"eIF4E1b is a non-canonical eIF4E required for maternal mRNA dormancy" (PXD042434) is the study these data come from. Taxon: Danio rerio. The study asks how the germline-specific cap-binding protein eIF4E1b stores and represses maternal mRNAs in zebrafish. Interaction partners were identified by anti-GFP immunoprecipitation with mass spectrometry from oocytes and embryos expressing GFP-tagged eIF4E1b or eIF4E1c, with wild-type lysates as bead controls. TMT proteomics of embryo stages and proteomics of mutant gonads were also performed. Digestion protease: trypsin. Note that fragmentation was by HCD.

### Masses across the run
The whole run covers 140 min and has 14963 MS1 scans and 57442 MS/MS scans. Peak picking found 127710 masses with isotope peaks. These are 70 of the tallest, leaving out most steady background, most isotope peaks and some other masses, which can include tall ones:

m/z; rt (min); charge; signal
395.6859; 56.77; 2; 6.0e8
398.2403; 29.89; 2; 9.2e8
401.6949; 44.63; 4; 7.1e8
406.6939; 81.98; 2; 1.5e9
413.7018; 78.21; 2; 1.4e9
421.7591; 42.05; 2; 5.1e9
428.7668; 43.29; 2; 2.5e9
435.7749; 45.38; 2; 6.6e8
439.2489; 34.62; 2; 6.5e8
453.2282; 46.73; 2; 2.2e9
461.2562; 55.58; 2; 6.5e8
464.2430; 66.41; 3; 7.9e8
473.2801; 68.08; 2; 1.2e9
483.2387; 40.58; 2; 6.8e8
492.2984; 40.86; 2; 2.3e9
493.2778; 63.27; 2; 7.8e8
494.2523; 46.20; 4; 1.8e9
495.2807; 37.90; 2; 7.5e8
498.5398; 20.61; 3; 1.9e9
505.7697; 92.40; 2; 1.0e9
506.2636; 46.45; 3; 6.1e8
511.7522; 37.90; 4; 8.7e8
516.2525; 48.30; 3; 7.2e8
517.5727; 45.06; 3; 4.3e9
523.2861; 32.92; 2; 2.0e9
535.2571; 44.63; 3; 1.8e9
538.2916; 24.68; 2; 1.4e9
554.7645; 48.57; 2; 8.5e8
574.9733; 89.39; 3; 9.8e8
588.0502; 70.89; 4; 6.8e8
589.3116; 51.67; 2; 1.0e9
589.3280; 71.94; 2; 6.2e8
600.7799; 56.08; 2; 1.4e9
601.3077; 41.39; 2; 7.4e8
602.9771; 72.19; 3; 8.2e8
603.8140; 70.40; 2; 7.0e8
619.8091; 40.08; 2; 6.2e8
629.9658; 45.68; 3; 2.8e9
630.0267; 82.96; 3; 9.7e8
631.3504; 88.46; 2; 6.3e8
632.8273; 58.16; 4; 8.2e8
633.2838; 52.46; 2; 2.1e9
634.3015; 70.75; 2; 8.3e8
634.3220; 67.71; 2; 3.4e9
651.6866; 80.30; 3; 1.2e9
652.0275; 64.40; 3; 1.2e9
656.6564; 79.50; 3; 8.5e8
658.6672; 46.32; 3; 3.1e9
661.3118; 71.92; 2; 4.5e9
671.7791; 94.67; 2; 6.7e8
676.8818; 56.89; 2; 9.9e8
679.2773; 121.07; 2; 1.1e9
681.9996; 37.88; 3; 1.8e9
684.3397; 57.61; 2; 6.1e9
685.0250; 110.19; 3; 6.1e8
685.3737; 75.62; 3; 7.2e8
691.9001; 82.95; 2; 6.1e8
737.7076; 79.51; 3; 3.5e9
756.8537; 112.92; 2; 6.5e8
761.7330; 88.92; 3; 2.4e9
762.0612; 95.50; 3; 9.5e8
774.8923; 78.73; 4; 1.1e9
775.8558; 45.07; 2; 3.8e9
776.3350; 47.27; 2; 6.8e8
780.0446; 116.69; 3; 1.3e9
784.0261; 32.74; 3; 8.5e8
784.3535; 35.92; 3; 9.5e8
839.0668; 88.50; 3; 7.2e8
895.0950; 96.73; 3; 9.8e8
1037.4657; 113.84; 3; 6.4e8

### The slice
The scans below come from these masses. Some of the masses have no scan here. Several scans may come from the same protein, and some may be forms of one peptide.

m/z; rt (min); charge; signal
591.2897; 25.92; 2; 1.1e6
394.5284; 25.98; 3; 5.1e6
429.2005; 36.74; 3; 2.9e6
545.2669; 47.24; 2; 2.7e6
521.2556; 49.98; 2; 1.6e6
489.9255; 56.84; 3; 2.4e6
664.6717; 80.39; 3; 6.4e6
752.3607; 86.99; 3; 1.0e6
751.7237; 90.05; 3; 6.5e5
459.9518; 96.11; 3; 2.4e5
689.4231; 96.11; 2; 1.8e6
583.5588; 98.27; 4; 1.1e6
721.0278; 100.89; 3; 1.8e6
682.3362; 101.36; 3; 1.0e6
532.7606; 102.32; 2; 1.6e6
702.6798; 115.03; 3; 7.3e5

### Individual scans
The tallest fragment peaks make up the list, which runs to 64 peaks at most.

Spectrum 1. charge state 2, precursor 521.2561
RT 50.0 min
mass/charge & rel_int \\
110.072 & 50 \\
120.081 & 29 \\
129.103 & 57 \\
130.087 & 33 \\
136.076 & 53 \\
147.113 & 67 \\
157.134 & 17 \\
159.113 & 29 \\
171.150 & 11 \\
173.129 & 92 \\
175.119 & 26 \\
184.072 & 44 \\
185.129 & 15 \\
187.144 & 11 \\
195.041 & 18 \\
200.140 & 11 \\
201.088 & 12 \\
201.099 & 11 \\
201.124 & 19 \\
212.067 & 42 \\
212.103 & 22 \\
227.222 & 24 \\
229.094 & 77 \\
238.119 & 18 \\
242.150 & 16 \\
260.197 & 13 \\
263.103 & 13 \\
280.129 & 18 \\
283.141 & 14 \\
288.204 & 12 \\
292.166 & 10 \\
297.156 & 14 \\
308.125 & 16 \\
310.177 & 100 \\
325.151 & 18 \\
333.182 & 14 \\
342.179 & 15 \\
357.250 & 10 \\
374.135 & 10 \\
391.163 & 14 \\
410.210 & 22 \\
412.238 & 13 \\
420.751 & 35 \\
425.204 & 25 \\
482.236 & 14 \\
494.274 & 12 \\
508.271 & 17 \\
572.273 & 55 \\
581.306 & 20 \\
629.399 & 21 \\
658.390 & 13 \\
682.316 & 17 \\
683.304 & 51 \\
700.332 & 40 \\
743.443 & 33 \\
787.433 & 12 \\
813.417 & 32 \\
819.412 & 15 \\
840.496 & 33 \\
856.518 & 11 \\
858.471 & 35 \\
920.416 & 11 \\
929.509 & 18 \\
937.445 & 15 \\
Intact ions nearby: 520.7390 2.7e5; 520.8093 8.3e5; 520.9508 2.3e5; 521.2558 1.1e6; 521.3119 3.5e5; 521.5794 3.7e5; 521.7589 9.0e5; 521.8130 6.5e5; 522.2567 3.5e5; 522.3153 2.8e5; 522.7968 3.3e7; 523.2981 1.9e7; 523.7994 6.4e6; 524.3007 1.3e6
Likeliest peptide: NNIQFDYK - high
From: glutathione transferase (gstt1b, Q6PH41)
Explained peaks: 147.113: y1, 310.177: y2, 425.204: y3, 572.273: y4, 700.332: y5, 813.417: y6, 229.094: b2, 342.179: b3, 129.103: y1-H2O, 130.087: y1-NH3, 292.166: y2-H2O, 682.316: y5-H2O, 683.304: y5-NH3, 212.067: b2-NH3, 325.151: b3-NH3, 201.099: a2, 391.163: internal QFD, 120.081: immonium F, 136.076: immonium Y
Likely also present: LAAEQELIR/2 at m/z 521.80, with 175.119: y1, 185.129: b2, 288.204: y2, 658.390: y5, 787.433: y6, 858.471: y7, 929.509: y8

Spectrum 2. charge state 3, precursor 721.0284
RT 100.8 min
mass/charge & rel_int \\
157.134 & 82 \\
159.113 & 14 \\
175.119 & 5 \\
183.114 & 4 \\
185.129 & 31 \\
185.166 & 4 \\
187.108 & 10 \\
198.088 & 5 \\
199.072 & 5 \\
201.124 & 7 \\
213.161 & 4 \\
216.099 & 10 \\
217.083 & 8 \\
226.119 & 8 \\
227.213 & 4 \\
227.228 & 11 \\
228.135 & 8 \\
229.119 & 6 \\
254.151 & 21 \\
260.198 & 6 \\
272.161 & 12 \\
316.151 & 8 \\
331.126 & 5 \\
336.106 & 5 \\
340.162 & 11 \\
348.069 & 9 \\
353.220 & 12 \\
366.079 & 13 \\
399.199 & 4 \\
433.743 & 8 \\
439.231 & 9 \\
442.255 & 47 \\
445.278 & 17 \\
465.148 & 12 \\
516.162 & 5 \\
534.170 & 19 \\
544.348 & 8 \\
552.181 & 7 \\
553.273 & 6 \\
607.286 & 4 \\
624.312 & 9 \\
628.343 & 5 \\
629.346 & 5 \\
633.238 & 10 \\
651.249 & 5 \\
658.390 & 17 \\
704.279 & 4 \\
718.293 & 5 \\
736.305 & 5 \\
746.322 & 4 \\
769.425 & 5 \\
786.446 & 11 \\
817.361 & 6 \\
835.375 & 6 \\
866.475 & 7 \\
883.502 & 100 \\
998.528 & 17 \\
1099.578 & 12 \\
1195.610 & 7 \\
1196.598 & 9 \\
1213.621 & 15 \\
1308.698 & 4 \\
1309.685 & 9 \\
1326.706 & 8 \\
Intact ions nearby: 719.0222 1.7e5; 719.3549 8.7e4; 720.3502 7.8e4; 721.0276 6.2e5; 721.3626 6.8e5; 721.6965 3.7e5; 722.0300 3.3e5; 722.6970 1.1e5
Likeliest peptide: AISVC[+45.9877]SEVLNTDPQNVNALK - fairly high
From: DnaJ homolog subfamily C member 3 (dnajc3a, Q6P0U6)
Explained peaks: 260.198: y2, 445.278: y4, 544.348: y5, 658.390: y6, 786.446: y7, 883.502: y8, 442.255: y8^2, 998.528: y9, 1099.578: y10, 1213.621: y11, 1326.706: y12, 185.129: b2, 272.161: b3, 736.305: b7, 835.375: b8, 769.425: y7-NH3, 866.475: y8-NH3, 433.743: y8-NH3^2, 1195.610: y11-H2O, 1196.598: y11-NH3, 1308.698: y12-H2O, 1309.685: y12-NH3, 254.151: b3-H2O, 353.220: b4-H2O, 718.293: b7-H2O, 817.361: b8-H2O, 157.134: a2, 159.113: internal SV-CO, 183.114: internal IS-H2O, 185.166: internal VL-CO, 187.108: internal SV, 198.088: internal NT-H2O, 199.072: internal SE-H2O, 201.124: internal IS, 213.161: internal VL, 216.099: internal NT, 217.083: internal SE, 226.119: internal PQ, 228.135: internal LN, 229.119: internal EV, 316.151: internal SEV, 331.126: internal NTD, 336.106: internal SVC[+45.9877], 340.162: internal PQN, 348.069: internal C[+45.9877]SE-H2O, 366.079: internal C[+45.9877]SE, 399.199: internal NVNA, 439.231: internal PQNV, 465.148: internal VC[+45.9877]SE, 553.273: internal PQNVN, 624.312: internal PQNVNA

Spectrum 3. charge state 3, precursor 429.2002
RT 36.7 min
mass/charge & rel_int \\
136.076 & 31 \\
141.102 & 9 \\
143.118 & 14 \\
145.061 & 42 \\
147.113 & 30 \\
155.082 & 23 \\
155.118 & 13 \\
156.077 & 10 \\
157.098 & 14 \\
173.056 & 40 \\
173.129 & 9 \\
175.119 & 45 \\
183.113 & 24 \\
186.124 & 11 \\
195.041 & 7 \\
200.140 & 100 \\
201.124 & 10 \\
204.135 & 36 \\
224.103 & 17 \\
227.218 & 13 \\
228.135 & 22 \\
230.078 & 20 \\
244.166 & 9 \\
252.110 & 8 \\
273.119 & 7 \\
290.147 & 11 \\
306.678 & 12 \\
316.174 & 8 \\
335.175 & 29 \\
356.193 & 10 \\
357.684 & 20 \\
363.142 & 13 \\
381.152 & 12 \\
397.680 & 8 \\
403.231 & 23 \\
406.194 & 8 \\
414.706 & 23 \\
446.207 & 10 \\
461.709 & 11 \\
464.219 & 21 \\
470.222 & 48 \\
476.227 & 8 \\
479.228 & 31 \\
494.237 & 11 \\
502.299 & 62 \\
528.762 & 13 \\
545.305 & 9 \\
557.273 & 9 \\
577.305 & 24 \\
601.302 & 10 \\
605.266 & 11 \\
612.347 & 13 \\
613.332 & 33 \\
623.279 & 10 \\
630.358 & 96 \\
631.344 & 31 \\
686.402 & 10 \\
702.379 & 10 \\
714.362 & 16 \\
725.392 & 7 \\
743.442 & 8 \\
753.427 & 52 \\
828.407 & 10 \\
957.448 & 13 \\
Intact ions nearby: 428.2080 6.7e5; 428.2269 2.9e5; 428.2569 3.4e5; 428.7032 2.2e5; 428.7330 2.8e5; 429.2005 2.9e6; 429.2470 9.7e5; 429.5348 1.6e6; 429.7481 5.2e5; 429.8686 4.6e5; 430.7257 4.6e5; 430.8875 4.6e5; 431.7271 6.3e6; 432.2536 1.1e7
Likeliest peptide: DGGVENHLEMGK - high
From: DnaJ homolog subfamily C member 3 (dnajc3a, Q6P0U6)
Explained peaks: 147.113: y1, 204.135: y2, 335.175: y3, 464.219: y4, 577.305: y5, 714.362: y6, 357.684: y6^2, 828.407: y7, 414.706: y7^2, 957.448: y8, 479.228: y8^2, 528.762: y9^2, 557.273: y10^2, 173.056: b2, 230.078: b3, 186.124: y2-H2O, 446.207: y4-H2O, 406.194: y7-NH3^2, 470.222: y8-H2O^2, 145.061: a2, 363.142: internal ENH-H2O, 381.152: internal ENH, 494.237: internal ENHL

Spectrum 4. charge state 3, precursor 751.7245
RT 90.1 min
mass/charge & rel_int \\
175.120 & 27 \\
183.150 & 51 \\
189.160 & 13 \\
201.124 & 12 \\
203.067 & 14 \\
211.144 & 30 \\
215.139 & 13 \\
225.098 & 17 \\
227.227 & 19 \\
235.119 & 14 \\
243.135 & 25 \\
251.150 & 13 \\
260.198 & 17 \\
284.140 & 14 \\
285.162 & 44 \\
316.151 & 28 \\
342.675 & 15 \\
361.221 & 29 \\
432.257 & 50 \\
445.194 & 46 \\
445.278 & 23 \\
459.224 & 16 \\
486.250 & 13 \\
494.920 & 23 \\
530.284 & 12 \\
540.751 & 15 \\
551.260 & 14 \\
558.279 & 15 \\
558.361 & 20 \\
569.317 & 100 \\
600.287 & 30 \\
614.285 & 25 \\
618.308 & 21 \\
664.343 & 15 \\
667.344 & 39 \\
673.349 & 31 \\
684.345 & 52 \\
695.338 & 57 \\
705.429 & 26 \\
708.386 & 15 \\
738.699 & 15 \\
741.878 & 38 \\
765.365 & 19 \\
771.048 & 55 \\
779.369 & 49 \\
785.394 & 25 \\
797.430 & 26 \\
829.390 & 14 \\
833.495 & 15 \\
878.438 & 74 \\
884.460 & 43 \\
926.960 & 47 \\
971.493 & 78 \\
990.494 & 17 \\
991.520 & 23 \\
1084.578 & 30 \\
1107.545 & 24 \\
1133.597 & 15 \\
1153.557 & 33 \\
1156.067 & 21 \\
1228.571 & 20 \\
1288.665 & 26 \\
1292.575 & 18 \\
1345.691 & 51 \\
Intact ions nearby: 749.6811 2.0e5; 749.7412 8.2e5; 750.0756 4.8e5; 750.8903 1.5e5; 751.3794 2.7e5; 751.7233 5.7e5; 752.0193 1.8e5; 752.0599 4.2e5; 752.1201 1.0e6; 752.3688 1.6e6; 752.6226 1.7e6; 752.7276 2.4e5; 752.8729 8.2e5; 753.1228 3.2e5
Likeliest peptide: no confident match

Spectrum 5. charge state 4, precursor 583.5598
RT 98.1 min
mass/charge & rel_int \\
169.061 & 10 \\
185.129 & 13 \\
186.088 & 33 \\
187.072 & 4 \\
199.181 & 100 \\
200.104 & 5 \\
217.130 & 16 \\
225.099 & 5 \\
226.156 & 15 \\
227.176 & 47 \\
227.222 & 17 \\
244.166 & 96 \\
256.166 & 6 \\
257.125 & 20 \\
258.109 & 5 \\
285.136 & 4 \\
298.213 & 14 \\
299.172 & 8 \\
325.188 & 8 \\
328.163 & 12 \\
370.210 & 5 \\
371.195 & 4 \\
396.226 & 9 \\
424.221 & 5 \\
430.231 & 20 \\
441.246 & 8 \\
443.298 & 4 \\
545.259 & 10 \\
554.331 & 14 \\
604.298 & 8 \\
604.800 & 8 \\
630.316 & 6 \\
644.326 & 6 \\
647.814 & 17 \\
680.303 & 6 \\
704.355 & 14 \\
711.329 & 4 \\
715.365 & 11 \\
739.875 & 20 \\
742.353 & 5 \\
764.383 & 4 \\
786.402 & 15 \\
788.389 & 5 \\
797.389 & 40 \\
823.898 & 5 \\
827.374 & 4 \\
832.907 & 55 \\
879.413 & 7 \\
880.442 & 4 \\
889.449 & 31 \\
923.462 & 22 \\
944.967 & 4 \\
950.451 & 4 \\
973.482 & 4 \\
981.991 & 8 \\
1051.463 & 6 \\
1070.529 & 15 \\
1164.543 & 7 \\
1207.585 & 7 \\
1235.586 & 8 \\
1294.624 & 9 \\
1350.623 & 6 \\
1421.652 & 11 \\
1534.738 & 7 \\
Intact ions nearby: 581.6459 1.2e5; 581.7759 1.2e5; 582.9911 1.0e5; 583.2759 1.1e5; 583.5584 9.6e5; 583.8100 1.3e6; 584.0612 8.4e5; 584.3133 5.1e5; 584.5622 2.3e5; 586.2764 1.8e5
Likeliest peptide: LLAAGQLADALSHFHAAVDGEPK - high
From: DnaJ homolog subfamily C member 3 (dnajc3a, Q6P0U6)
Explained peaks: 244.166: y2, 430.231: y4, 545.259: y5, 644.326: y6, 715.365: y7, 786.402: y8, 923.462: y9, 1070.529: y10, 1207.585: y11, 604.298: y11^2, 1294.624: y12, 647.814: y12^2, 704.355: y13^2, 739.875: y14^2, 797.389: y15^2, 832.907: y16^2, 889.449: y17^2, 981.991: y19^2, 227.176: b2, 298.213: b3, 554.331: b6, 226.156: y2-H2O, 788.389: y15-H2O^2, 823.898: y16-H2O^2, 880.442: y17-H2O^2, 944.967: y18-NH3^2, 973.482: y19-NH3^2, 199.181: a2, 185.129: internal LA, 186.088: internal GQ, 187.072: internal AD, 200.104: internal AAG, 225.099: internal SH, 256.166: internal LAA, 257.125: internal AGQ, 258.109: internal ADA, 285.136: internal HF, 299.172: internal GQL, 328.163: internal AAGQ, 370.210: internal AGQL, 371.195: internal LADA, 604.800: y11^2 iso1

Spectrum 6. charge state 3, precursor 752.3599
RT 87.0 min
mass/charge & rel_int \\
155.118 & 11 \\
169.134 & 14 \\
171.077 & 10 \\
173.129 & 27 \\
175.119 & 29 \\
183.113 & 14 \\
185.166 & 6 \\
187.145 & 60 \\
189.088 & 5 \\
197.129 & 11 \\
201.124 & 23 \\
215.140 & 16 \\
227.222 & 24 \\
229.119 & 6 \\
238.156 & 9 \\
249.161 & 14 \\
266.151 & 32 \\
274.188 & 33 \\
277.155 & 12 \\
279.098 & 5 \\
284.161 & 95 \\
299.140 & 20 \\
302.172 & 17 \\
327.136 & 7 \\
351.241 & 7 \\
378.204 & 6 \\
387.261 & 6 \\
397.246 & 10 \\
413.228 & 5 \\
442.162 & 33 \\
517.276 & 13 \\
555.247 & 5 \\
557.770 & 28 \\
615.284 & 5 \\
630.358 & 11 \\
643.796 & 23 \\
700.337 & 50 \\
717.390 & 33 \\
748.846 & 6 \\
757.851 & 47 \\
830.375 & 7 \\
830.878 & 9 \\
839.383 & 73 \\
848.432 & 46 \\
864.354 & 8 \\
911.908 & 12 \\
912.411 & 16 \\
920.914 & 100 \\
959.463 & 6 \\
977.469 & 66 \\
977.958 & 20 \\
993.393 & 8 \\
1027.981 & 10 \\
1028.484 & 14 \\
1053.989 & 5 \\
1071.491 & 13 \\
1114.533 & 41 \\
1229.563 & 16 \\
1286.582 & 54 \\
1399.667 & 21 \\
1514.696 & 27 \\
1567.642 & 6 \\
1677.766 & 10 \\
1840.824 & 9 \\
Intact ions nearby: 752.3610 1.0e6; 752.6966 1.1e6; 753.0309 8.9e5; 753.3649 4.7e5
Likeliest peptide: LSTIYYDLGDHEMSLNEVR - high
From: DnaJ homolog subfamily C member 3 (dnajc3a, Q6P0U6)
Explained peaks: 175.119: y1, 274.188: y2, 517.276: y4, 630.358: y5, 717.390: y6, 848.432: y7, 977.469: y8, 1114.533: y9, 557.770: y9^2, 1229.563: y10, 615.284: y10^2, 1286.582: y11, 643.796: y11^2, 1399.667: y12, 700.337: y12^2, 1514.696: y13, 757.851: y13^2, 1677.766: y14, 839.383: y14^2, 1840.824: y15, 920.914: y15^2, 1027.981: y17^2, 1071.491: y18^2, 201.124: b2, 302.172: b3, 959.463: y8-H2O, 748.846: y13-H2O^2, 830.375: y14-H2O^2, 911.908: y15-H2O^2, 183.113: b2-H2O, 284.161: b3-H2O, 397.246: b4-H2O, 173.129: a2, 171.077: internal ST-H2O, 187.145: internal TI-CO, 189.088: internal ST, 197.129: internal TI-H2O, 215.140: internal TI, 229.119: internal DL, 249.161: internal IY-CO, 277.155: internal IY, 279.098: internal YD, 299.140: internal YY-CO, 327.136: internal YY, 378.204: internal TIY, 442.162: internal YYD, 555.247: internal IYYD, 830.878: y14-H2O^2 iso1, 912.411: y15-H2O^2 iso1, 1028.484: y17^2 iso1

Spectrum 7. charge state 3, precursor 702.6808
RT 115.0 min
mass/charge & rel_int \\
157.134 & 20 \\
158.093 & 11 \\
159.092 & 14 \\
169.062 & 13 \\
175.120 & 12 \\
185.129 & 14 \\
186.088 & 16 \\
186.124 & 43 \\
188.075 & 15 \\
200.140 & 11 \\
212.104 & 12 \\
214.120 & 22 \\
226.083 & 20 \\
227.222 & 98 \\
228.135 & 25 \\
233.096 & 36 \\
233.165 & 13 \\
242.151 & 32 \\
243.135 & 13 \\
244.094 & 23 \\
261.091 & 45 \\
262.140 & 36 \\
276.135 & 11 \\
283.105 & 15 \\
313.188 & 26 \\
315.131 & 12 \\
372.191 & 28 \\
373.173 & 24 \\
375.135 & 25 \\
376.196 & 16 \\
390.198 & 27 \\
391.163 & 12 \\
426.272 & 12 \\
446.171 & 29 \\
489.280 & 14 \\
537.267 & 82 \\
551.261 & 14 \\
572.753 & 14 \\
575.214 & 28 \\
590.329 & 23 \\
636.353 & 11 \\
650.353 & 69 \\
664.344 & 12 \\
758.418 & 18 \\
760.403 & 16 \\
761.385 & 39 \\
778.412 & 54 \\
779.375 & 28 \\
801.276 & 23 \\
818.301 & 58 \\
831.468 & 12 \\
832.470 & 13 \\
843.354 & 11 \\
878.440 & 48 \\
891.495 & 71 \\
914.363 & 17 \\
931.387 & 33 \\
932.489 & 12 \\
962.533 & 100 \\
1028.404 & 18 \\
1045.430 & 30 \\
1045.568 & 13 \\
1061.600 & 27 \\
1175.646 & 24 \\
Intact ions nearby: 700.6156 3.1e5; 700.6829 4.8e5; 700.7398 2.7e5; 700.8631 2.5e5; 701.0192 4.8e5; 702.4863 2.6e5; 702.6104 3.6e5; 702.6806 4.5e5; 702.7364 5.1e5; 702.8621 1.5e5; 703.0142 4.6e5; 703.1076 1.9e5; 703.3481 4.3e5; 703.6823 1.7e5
Likeliest peptide: MENAEENLNVALQLFQDK - high
From: glutathione transferase (gstt1b, Q6PH41)
Explained peaks: 262.140: y2, 390.198: y3, 537.267: y4, 650.353: y5, 778.412: y6, 891.495: y7, 962.533: y8, 1061.600: y9, 1175.646: y10, 261.091: b2, 375.135: b3, 446.171: b4, 575.214: b5, 818.301: b7, 931.387: b8, 1045.430: b9, 372.191: y3-H2O, 373.173: y3-NH3, 760.403: y6-H2O, 761.385: y6-NH3, 636.353: y11-NH3^2, 801.276: b7-NH3, 914.363: b8-NH3, 1028.404: b9-NH3, 233.096: a2, 157.134: internal AL-CO, 158.093: internal NA-CO, 185.129: internal AL, 186.088: internal NA, 186.124: internal NV-CO, 200.140: internal NL-CO, 214.120: internal NV, 226.083: internal EN-H2O, 228.135: internal NL, 242.151: internal LQ, 244.094: internal EN, 276.135: internal FQ, 313.188: internal ALQ, 315.131: internal ENA, 391.163: internal FQD, 426.272: internal ALQL

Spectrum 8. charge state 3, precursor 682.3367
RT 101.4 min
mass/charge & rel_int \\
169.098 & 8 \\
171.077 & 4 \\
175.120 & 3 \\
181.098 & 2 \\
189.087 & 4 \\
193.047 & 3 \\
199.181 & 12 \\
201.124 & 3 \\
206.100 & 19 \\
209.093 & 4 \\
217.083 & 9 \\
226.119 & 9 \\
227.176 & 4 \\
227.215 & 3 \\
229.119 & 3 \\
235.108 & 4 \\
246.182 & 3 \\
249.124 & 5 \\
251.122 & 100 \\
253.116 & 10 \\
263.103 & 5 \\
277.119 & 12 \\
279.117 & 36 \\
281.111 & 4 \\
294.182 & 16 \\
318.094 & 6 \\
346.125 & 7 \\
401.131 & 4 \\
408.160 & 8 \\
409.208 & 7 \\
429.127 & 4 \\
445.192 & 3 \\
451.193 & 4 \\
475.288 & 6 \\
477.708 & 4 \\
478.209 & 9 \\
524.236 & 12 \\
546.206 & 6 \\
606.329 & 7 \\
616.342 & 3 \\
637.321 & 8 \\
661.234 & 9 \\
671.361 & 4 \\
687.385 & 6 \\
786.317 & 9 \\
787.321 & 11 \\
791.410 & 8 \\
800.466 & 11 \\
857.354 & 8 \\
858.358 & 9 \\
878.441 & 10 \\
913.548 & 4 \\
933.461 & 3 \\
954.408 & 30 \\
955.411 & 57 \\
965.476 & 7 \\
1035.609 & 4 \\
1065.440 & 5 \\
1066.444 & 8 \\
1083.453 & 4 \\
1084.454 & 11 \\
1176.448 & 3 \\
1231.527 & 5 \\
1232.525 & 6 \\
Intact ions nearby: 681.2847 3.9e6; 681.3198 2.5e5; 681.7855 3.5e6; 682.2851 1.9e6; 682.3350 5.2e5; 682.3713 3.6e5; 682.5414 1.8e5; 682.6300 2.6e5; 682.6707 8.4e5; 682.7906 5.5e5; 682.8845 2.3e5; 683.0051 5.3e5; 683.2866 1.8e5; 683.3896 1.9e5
Likeliest peptide: LLSEEVFDFSSGQMTQVK - fairly high
From: Exportin-1 isoform X1 (xpo1b, A0AC58HRQ1)
Explained peaks: 246.182: y2, 475.288: y4, 606.329: y5, 791.410: y7, 878.441: y8, 965.476: y9, 227.176: b2, 671.361: b6, 933.461: b8, 199.181: a2

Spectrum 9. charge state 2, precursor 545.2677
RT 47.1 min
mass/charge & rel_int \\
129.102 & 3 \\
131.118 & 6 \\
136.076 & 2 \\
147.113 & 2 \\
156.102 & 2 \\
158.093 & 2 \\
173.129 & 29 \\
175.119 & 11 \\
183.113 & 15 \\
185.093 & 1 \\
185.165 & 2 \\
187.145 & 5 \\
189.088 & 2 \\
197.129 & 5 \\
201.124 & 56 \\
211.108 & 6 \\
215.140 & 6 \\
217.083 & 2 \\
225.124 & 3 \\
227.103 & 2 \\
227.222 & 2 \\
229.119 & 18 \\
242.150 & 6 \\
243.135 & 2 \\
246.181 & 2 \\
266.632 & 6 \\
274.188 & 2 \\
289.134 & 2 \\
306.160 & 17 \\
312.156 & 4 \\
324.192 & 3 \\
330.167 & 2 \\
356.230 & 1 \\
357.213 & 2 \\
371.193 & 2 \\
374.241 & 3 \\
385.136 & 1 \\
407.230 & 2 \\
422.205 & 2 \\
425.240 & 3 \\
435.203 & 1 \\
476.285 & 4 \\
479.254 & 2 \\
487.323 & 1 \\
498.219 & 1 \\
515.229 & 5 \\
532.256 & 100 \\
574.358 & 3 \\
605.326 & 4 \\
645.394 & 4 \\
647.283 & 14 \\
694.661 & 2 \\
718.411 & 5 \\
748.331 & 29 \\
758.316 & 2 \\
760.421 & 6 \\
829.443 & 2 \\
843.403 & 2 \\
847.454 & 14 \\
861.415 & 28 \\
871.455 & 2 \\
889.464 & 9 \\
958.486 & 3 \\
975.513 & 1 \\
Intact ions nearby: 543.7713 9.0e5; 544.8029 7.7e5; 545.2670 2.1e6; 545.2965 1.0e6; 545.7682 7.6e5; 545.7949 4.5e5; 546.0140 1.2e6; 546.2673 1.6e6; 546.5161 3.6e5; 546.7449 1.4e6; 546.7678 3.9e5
Likeliest peptide: EVLTDPEMR - high
From: DnaJ homolog subfamily C member 3 (dnajc3a, Q6P0U6)
Explained peaks: 175.119: y1, 306.160: y2, 435.203: y3, 532.256: y4, 266.632: y4^2, 647.283: y5, 748.331: y6, 861.415: y7, 229.119: b2, 158.093: y1-NH3, 289.134: y2-NH3, 515.229: y4-NH3, 843.403: y7-H2O, 422.205: y7-H2O^2, 211.108: b2-H2O, 324.192: b3-H2O, 425.240: b4-H2O, 201.124: a2, 187.145: internal LT-CO, 189.088: internal TD-CO, 197.129: internal LT-H2O, 215.140: internal LT, 217.083: internal TD, 227.103: internal PE, 312.156: internal LTD-H2O, 330.167: internal LTD

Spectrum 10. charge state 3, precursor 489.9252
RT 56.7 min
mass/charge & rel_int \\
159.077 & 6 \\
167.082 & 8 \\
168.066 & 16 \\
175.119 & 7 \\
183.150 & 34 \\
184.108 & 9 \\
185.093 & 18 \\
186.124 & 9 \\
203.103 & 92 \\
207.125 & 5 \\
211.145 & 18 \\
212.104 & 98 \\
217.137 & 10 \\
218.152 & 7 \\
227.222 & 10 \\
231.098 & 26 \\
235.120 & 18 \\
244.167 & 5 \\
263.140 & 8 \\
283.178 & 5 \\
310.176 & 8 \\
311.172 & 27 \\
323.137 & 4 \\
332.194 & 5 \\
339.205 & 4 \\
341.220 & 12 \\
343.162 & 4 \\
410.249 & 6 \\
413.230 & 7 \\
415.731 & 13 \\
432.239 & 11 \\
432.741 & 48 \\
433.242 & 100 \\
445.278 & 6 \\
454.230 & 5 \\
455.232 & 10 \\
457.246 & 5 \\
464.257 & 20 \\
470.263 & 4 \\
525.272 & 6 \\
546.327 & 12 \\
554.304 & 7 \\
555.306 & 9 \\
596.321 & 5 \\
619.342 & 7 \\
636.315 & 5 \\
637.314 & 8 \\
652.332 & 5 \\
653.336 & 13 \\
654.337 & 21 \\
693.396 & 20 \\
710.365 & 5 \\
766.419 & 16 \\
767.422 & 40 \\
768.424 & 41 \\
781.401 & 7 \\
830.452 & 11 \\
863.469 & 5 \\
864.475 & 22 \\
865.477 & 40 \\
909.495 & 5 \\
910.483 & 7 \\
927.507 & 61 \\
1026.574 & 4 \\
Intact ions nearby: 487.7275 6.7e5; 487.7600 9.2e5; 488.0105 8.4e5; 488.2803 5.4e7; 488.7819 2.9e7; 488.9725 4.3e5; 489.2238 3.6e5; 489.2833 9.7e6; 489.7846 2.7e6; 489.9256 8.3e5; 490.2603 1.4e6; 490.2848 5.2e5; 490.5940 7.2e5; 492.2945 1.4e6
Likeliest peptide: TEPNVPHFTLNAK - high
From: DnaJ homolog subfamily C member 3 (dnajc3a, Q6P0U6)
Explained peaks: 218.152: y2, 332.194: y3, 445.278: y4, 546.327: y5, 693.396: y6, 830.452: y7, 415.731: y7^2, 927.507: y8, 464.257: y8^2, 1026.574: y9, 619.342: y11^2, 413.230: y11^3, 231.098: b2, 909.495: y8-H2O, 910.483: y8-NH3, 652.332: b12-H2O^2, 203.103: a2, 311.172: internal PNV, 596.321: internal PHFTL, 710.365: internal PHFTLN

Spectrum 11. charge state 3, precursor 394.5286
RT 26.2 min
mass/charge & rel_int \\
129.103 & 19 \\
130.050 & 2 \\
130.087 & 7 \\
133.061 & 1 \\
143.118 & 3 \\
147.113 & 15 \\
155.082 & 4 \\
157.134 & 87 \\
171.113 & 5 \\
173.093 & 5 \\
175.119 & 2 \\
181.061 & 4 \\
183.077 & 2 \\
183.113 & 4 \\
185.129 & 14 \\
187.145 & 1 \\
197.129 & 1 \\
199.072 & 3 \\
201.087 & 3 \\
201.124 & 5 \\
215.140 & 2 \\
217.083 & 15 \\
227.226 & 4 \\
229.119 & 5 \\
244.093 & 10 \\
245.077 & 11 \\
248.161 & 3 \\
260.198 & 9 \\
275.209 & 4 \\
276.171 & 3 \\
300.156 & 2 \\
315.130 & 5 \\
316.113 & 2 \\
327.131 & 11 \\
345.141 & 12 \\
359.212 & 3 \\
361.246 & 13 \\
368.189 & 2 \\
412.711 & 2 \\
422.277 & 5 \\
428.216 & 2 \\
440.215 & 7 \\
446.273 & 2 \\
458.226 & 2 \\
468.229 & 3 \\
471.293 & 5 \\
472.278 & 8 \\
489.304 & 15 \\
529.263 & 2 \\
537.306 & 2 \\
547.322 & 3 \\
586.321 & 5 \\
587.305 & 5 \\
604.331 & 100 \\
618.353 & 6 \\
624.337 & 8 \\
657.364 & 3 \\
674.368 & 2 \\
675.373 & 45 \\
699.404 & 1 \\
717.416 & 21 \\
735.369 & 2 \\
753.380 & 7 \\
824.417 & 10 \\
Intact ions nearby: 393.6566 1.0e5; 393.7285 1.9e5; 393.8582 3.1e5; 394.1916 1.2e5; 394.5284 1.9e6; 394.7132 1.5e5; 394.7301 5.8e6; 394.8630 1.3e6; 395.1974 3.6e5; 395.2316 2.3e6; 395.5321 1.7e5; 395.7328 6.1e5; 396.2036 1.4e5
Likeliest peptide: LDEAESDFKK - fairly high
From: DnaJ homolog subfamily C member 3 (dnajc3a, Q6P0U6)
Explained peaks: 147.113: y1, 275.209: y2, 422.277: y3, 537.306: y4, 624.337: y5, 753.380: y6, 824.417: y7, 412.711: y7^2, 229.119: b2, 129.103: y1-H2O, 130.087: y1-NH3, 735.369: y6-H2O, 368.189: y6-H2O^2, 468.229: y8-H2O^2, 201.124: a2
Likely also present: ALDQTLK/2 at m/z 394.73, with 185.129: b2, 260.198: y2, 300.156: b3, 361.246: y3, 428.216: b4, 489.304: y4, 529.263: b5, 604.331: y5, 717.416: y6

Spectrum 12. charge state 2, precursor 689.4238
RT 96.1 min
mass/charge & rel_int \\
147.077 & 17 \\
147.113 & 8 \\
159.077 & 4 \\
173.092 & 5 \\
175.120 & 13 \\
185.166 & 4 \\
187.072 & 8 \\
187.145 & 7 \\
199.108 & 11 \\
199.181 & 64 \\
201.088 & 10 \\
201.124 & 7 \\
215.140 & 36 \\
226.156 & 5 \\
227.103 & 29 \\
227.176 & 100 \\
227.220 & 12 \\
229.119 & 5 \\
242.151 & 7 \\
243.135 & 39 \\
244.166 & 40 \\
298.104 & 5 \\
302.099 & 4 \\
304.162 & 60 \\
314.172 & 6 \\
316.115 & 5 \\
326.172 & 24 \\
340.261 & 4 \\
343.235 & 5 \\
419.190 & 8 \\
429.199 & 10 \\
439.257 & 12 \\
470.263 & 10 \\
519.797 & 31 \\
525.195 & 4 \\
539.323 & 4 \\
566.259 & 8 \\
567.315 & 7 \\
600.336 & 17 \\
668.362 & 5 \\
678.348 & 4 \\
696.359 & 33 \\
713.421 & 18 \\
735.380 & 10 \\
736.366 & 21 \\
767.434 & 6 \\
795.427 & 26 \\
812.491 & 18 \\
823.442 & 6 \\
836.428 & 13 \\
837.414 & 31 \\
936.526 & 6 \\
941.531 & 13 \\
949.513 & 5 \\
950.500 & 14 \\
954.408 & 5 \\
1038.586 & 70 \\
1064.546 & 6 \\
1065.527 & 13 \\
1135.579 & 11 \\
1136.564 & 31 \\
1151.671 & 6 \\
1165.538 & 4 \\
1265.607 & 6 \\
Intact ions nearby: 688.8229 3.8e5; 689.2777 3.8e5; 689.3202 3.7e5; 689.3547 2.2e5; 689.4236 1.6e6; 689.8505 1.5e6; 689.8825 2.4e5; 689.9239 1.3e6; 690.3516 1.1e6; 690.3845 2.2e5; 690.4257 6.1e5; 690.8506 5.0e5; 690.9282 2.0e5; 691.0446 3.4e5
Likeliest peptide: ILIPEVLGAEVPK - high
From: glutathione transferase (gstt1b, Q6PH41)
Explained peaks: 147.113: y1, 244.166: y2, 343.235: y3, 600.336: y6, 713.421: y7, 812.491: y8, 941.531: y9, 1038.586: y10, 519.797: y10^2, 1151.671: y11, 227.176: b2, 340.261: b3, 226.156: y2-H2O, 199.181: a2, 242.151: internal LGA, 326.172: internal PEV, 439.257: internal IPEV, 567.315: internal PEVLGA

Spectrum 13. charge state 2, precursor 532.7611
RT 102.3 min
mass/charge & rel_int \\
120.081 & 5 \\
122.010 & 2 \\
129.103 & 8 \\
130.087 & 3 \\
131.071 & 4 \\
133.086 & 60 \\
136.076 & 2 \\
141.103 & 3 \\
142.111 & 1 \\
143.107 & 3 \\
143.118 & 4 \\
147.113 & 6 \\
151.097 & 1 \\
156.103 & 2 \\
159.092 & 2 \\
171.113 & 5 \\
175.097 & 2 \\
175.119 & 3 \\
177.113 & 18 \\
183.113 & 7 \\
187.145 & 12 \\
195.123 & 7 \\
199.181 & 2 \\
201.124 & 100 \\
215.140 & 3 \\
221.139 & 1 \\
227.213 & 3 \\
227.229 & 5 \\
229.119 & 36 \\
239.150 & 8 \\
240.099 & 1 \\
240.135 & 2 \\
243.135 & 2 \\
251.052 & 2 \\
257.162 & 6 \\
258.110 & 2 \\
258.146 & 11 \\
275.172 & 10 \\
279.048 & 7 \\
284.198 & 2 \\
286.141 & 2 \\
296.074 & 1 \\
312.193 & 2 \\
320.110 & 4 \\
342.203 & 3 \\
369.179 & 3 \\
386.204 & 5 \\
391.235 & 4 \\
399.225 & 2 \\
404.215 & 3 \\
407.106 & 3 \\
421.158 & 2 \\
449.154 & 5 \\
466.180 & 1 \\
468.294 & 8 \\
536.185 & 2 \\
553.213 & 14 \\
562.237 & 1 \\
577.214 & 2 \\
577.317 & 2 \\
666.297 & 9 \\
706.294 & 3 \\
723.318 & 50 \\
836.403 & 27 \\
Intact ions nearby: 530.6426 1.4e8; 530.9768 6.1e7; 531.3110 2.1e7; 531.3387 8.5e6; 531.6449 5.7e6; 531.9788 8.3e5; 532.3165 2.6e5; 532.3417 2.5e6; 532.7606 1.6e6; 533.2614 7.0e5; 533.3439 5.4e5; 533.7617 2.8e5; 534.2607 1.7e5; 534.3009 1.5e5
Likeliest peptide: DLLGLC[+45.9877]EQK - fairly high
From: Exportin-1 isoform X1 (xpo1b, A0AC58HRQ1)
Explained peaks: 147.113: y1, 275.172: y2, 404.215: y3, 553.213: y4, 666.297: y5, 723.318: y6, 836.403: y7, 229.119: b2, 342.203: b3, 399.225: b4, 129.103: y1-H2O, 130.087: y1-NH3, 257.162: y2-H2O, 258.146: y2-NH3, 386.204: y3-H2O, 536.185: y4-NH3, 706.294: y6-NH3, 201.124: a2, 143.118: internal LG-CO, 171.113: internal LG, 240.099: internal EQ-H2O, 251.052: internal C[+45.9877]E-CO, 258.110: internal EQ, 279.048: internal C[+45.9877]E, 284.198: internal LLG, 320.110: internal GLC[+45.9877], 407.106: internal C[+45.9877]EQ, 449.154: internal GLC[+45.9877]E

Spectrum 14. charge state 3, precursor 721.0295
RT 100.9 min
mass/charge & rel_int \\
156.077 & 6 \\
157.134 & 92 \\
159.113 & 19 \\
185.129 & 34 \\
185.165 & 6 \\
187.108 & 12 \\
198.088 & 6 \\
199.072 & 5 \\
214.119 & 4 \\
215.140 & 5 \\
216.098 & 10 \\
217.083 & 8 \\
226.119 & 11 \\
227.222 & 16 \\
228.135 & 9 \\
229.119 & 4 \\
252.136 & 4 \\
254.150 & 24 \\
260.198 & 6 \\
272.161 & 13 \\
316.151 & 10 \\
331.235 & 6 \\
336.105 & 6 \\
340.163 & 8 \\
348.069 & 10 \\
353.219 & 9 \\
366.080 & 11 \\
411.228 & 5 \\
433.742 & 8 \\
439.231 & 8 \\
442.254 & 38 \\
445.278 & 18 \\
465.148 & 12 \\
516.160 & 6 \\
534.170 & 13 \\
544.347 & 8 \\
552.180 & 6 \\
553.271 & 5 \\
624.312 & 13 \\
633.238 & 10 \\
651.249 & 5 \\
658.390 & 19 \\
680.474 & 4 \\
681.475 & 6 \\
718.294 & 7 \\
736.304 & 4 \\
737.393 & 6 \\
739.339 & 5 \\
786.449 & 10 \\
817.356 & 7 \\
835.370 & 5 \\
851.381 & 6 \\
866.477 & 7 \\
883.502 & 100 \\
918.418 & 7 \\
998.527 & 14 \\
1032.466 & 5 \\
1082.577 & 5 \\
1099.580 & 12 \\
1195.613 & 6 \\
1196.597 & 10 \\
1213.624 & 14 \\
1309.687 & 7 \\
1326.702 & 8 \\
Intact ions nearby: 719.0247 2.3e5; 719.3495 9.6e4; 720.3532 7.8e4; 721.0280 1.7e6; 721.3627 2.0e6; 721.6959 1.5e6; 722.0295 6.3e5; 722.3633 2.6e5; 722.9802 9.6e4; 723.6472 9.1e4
The same precursor as scan 2 and at about the same time. The peaks in common include scan 2's y6, y7, y8, y8^2, y9, y10, y11 and y12.
Likeliest peptide: AISVC[+45.9877]SEVLNTDPQNVNALK - fairly high
From: DnaJ homolog subfamily C member 3 (dnajc3a, Q6P0U6)
Explained peaks: 260.198: y2, 331.235: y3, 445.278: y4, 544.347: y5, 658.390: y6, 786.449: y7, 883.502: y8, 442.254: y8^2, 998.527: y9, 1099.580: y10, 1213.624: y11, 1326.702: y12, 185.129: b2, 272.161: b3, 736.304: b7, 835.370: b8, 866.477: y8-NH3, 433.742: y8-NH3^2, 1195.613: y11-H2O, 1196.597: y11-NH3, 1309.687: y12-NH3, 254.150: b3-H2O, 353.219: b4-H2O, 718.294: b7-H2O, 817.356: b8-H2O, 157.134: a2, 159.113: internal SV-CO, 187.108: internal SV, 198.088: internal NT-H2O, 199.072: internal SE-H2O, 214.119: internal NV, 216.098: internal NT, 217.083: internal SE, 226.119: internal PQ, 228.135: internal LN, 229.119: internal EV, 316.151: internal SEV, 336.105: internal SVC[+45.9877], 340.163: internal PQN, 348.069: internal C[+45.9877]SE-H2O, 366.080: internal C[+45.9877]SE, 439.231: internal PQNV, 465.148: internal VC[+45.9877]SE, 553.271: internal PQNVN, 624.312: internal PQNVNA

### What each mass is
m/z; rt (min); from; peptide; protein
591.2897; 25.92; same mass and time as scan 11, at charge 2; LDEAESDFKK; dnajc3a
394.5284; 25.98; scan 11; LDEAESDFKK; dnajc3a
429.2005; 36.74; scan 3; DGGVENHLEMGK; dnajc3a
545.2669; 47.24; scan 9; EVLTDPEMR; dnajc3a
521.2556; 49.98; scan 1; NNIQFDYK; gstt1b
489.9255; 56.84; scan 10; TEPNVPHFTLNAK; dnajc3a
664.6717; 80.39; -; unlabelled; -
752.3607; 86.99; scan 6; LSTIYYDLGDHEMSLNEVR; dnajc3a
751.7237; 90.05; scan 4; unlabelled; -
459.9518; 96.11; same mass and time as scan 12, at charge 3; ILIPEVLGAEVPK; gstt1b
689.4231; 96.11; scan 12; ILIPEVLGAEVPK; gstt1b
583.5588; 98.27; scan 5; LLAAGQLADALSHFHAAVDGEPK; dnajc3a
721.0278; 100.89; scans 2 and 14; AISVC[+45.9877]SEVLNTDPQNVNALK; dnajc3a
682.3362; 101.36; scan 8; LLSEEVFDFSSGQMTQVK; xpo1b
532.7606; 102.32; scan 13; DLLGLC[+45.9877]EQK; xpo1b
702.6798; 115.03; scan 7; MENAEENLNVALQLFQDK; gstt1b

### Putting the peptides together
- Scans 1, 7 and 12: 3 peptides of glutathione transferase (gstt1b, Q6PH41). These scans cover residues 24-31, 118-130 and 133-150 of its 242 residues.
- Scans 2, 3, 5, 6, 9, 10, 11 and 14: 7 peptides of DnaJ homolog subfamily C member 3 (dnajc3a, Q6P0U6). These scans cover residues 34-45, 47-69, 121-130, 228-246, 297-309, 325-344 and 447-455 of its 504 residues.
- Scans 8 and 13: 2 peptides of Exportin-1 isoform X1 (xpo1b, A0AC58HRQ1). These scans cover residues 184-201 and 534-542 of its 1082 residues.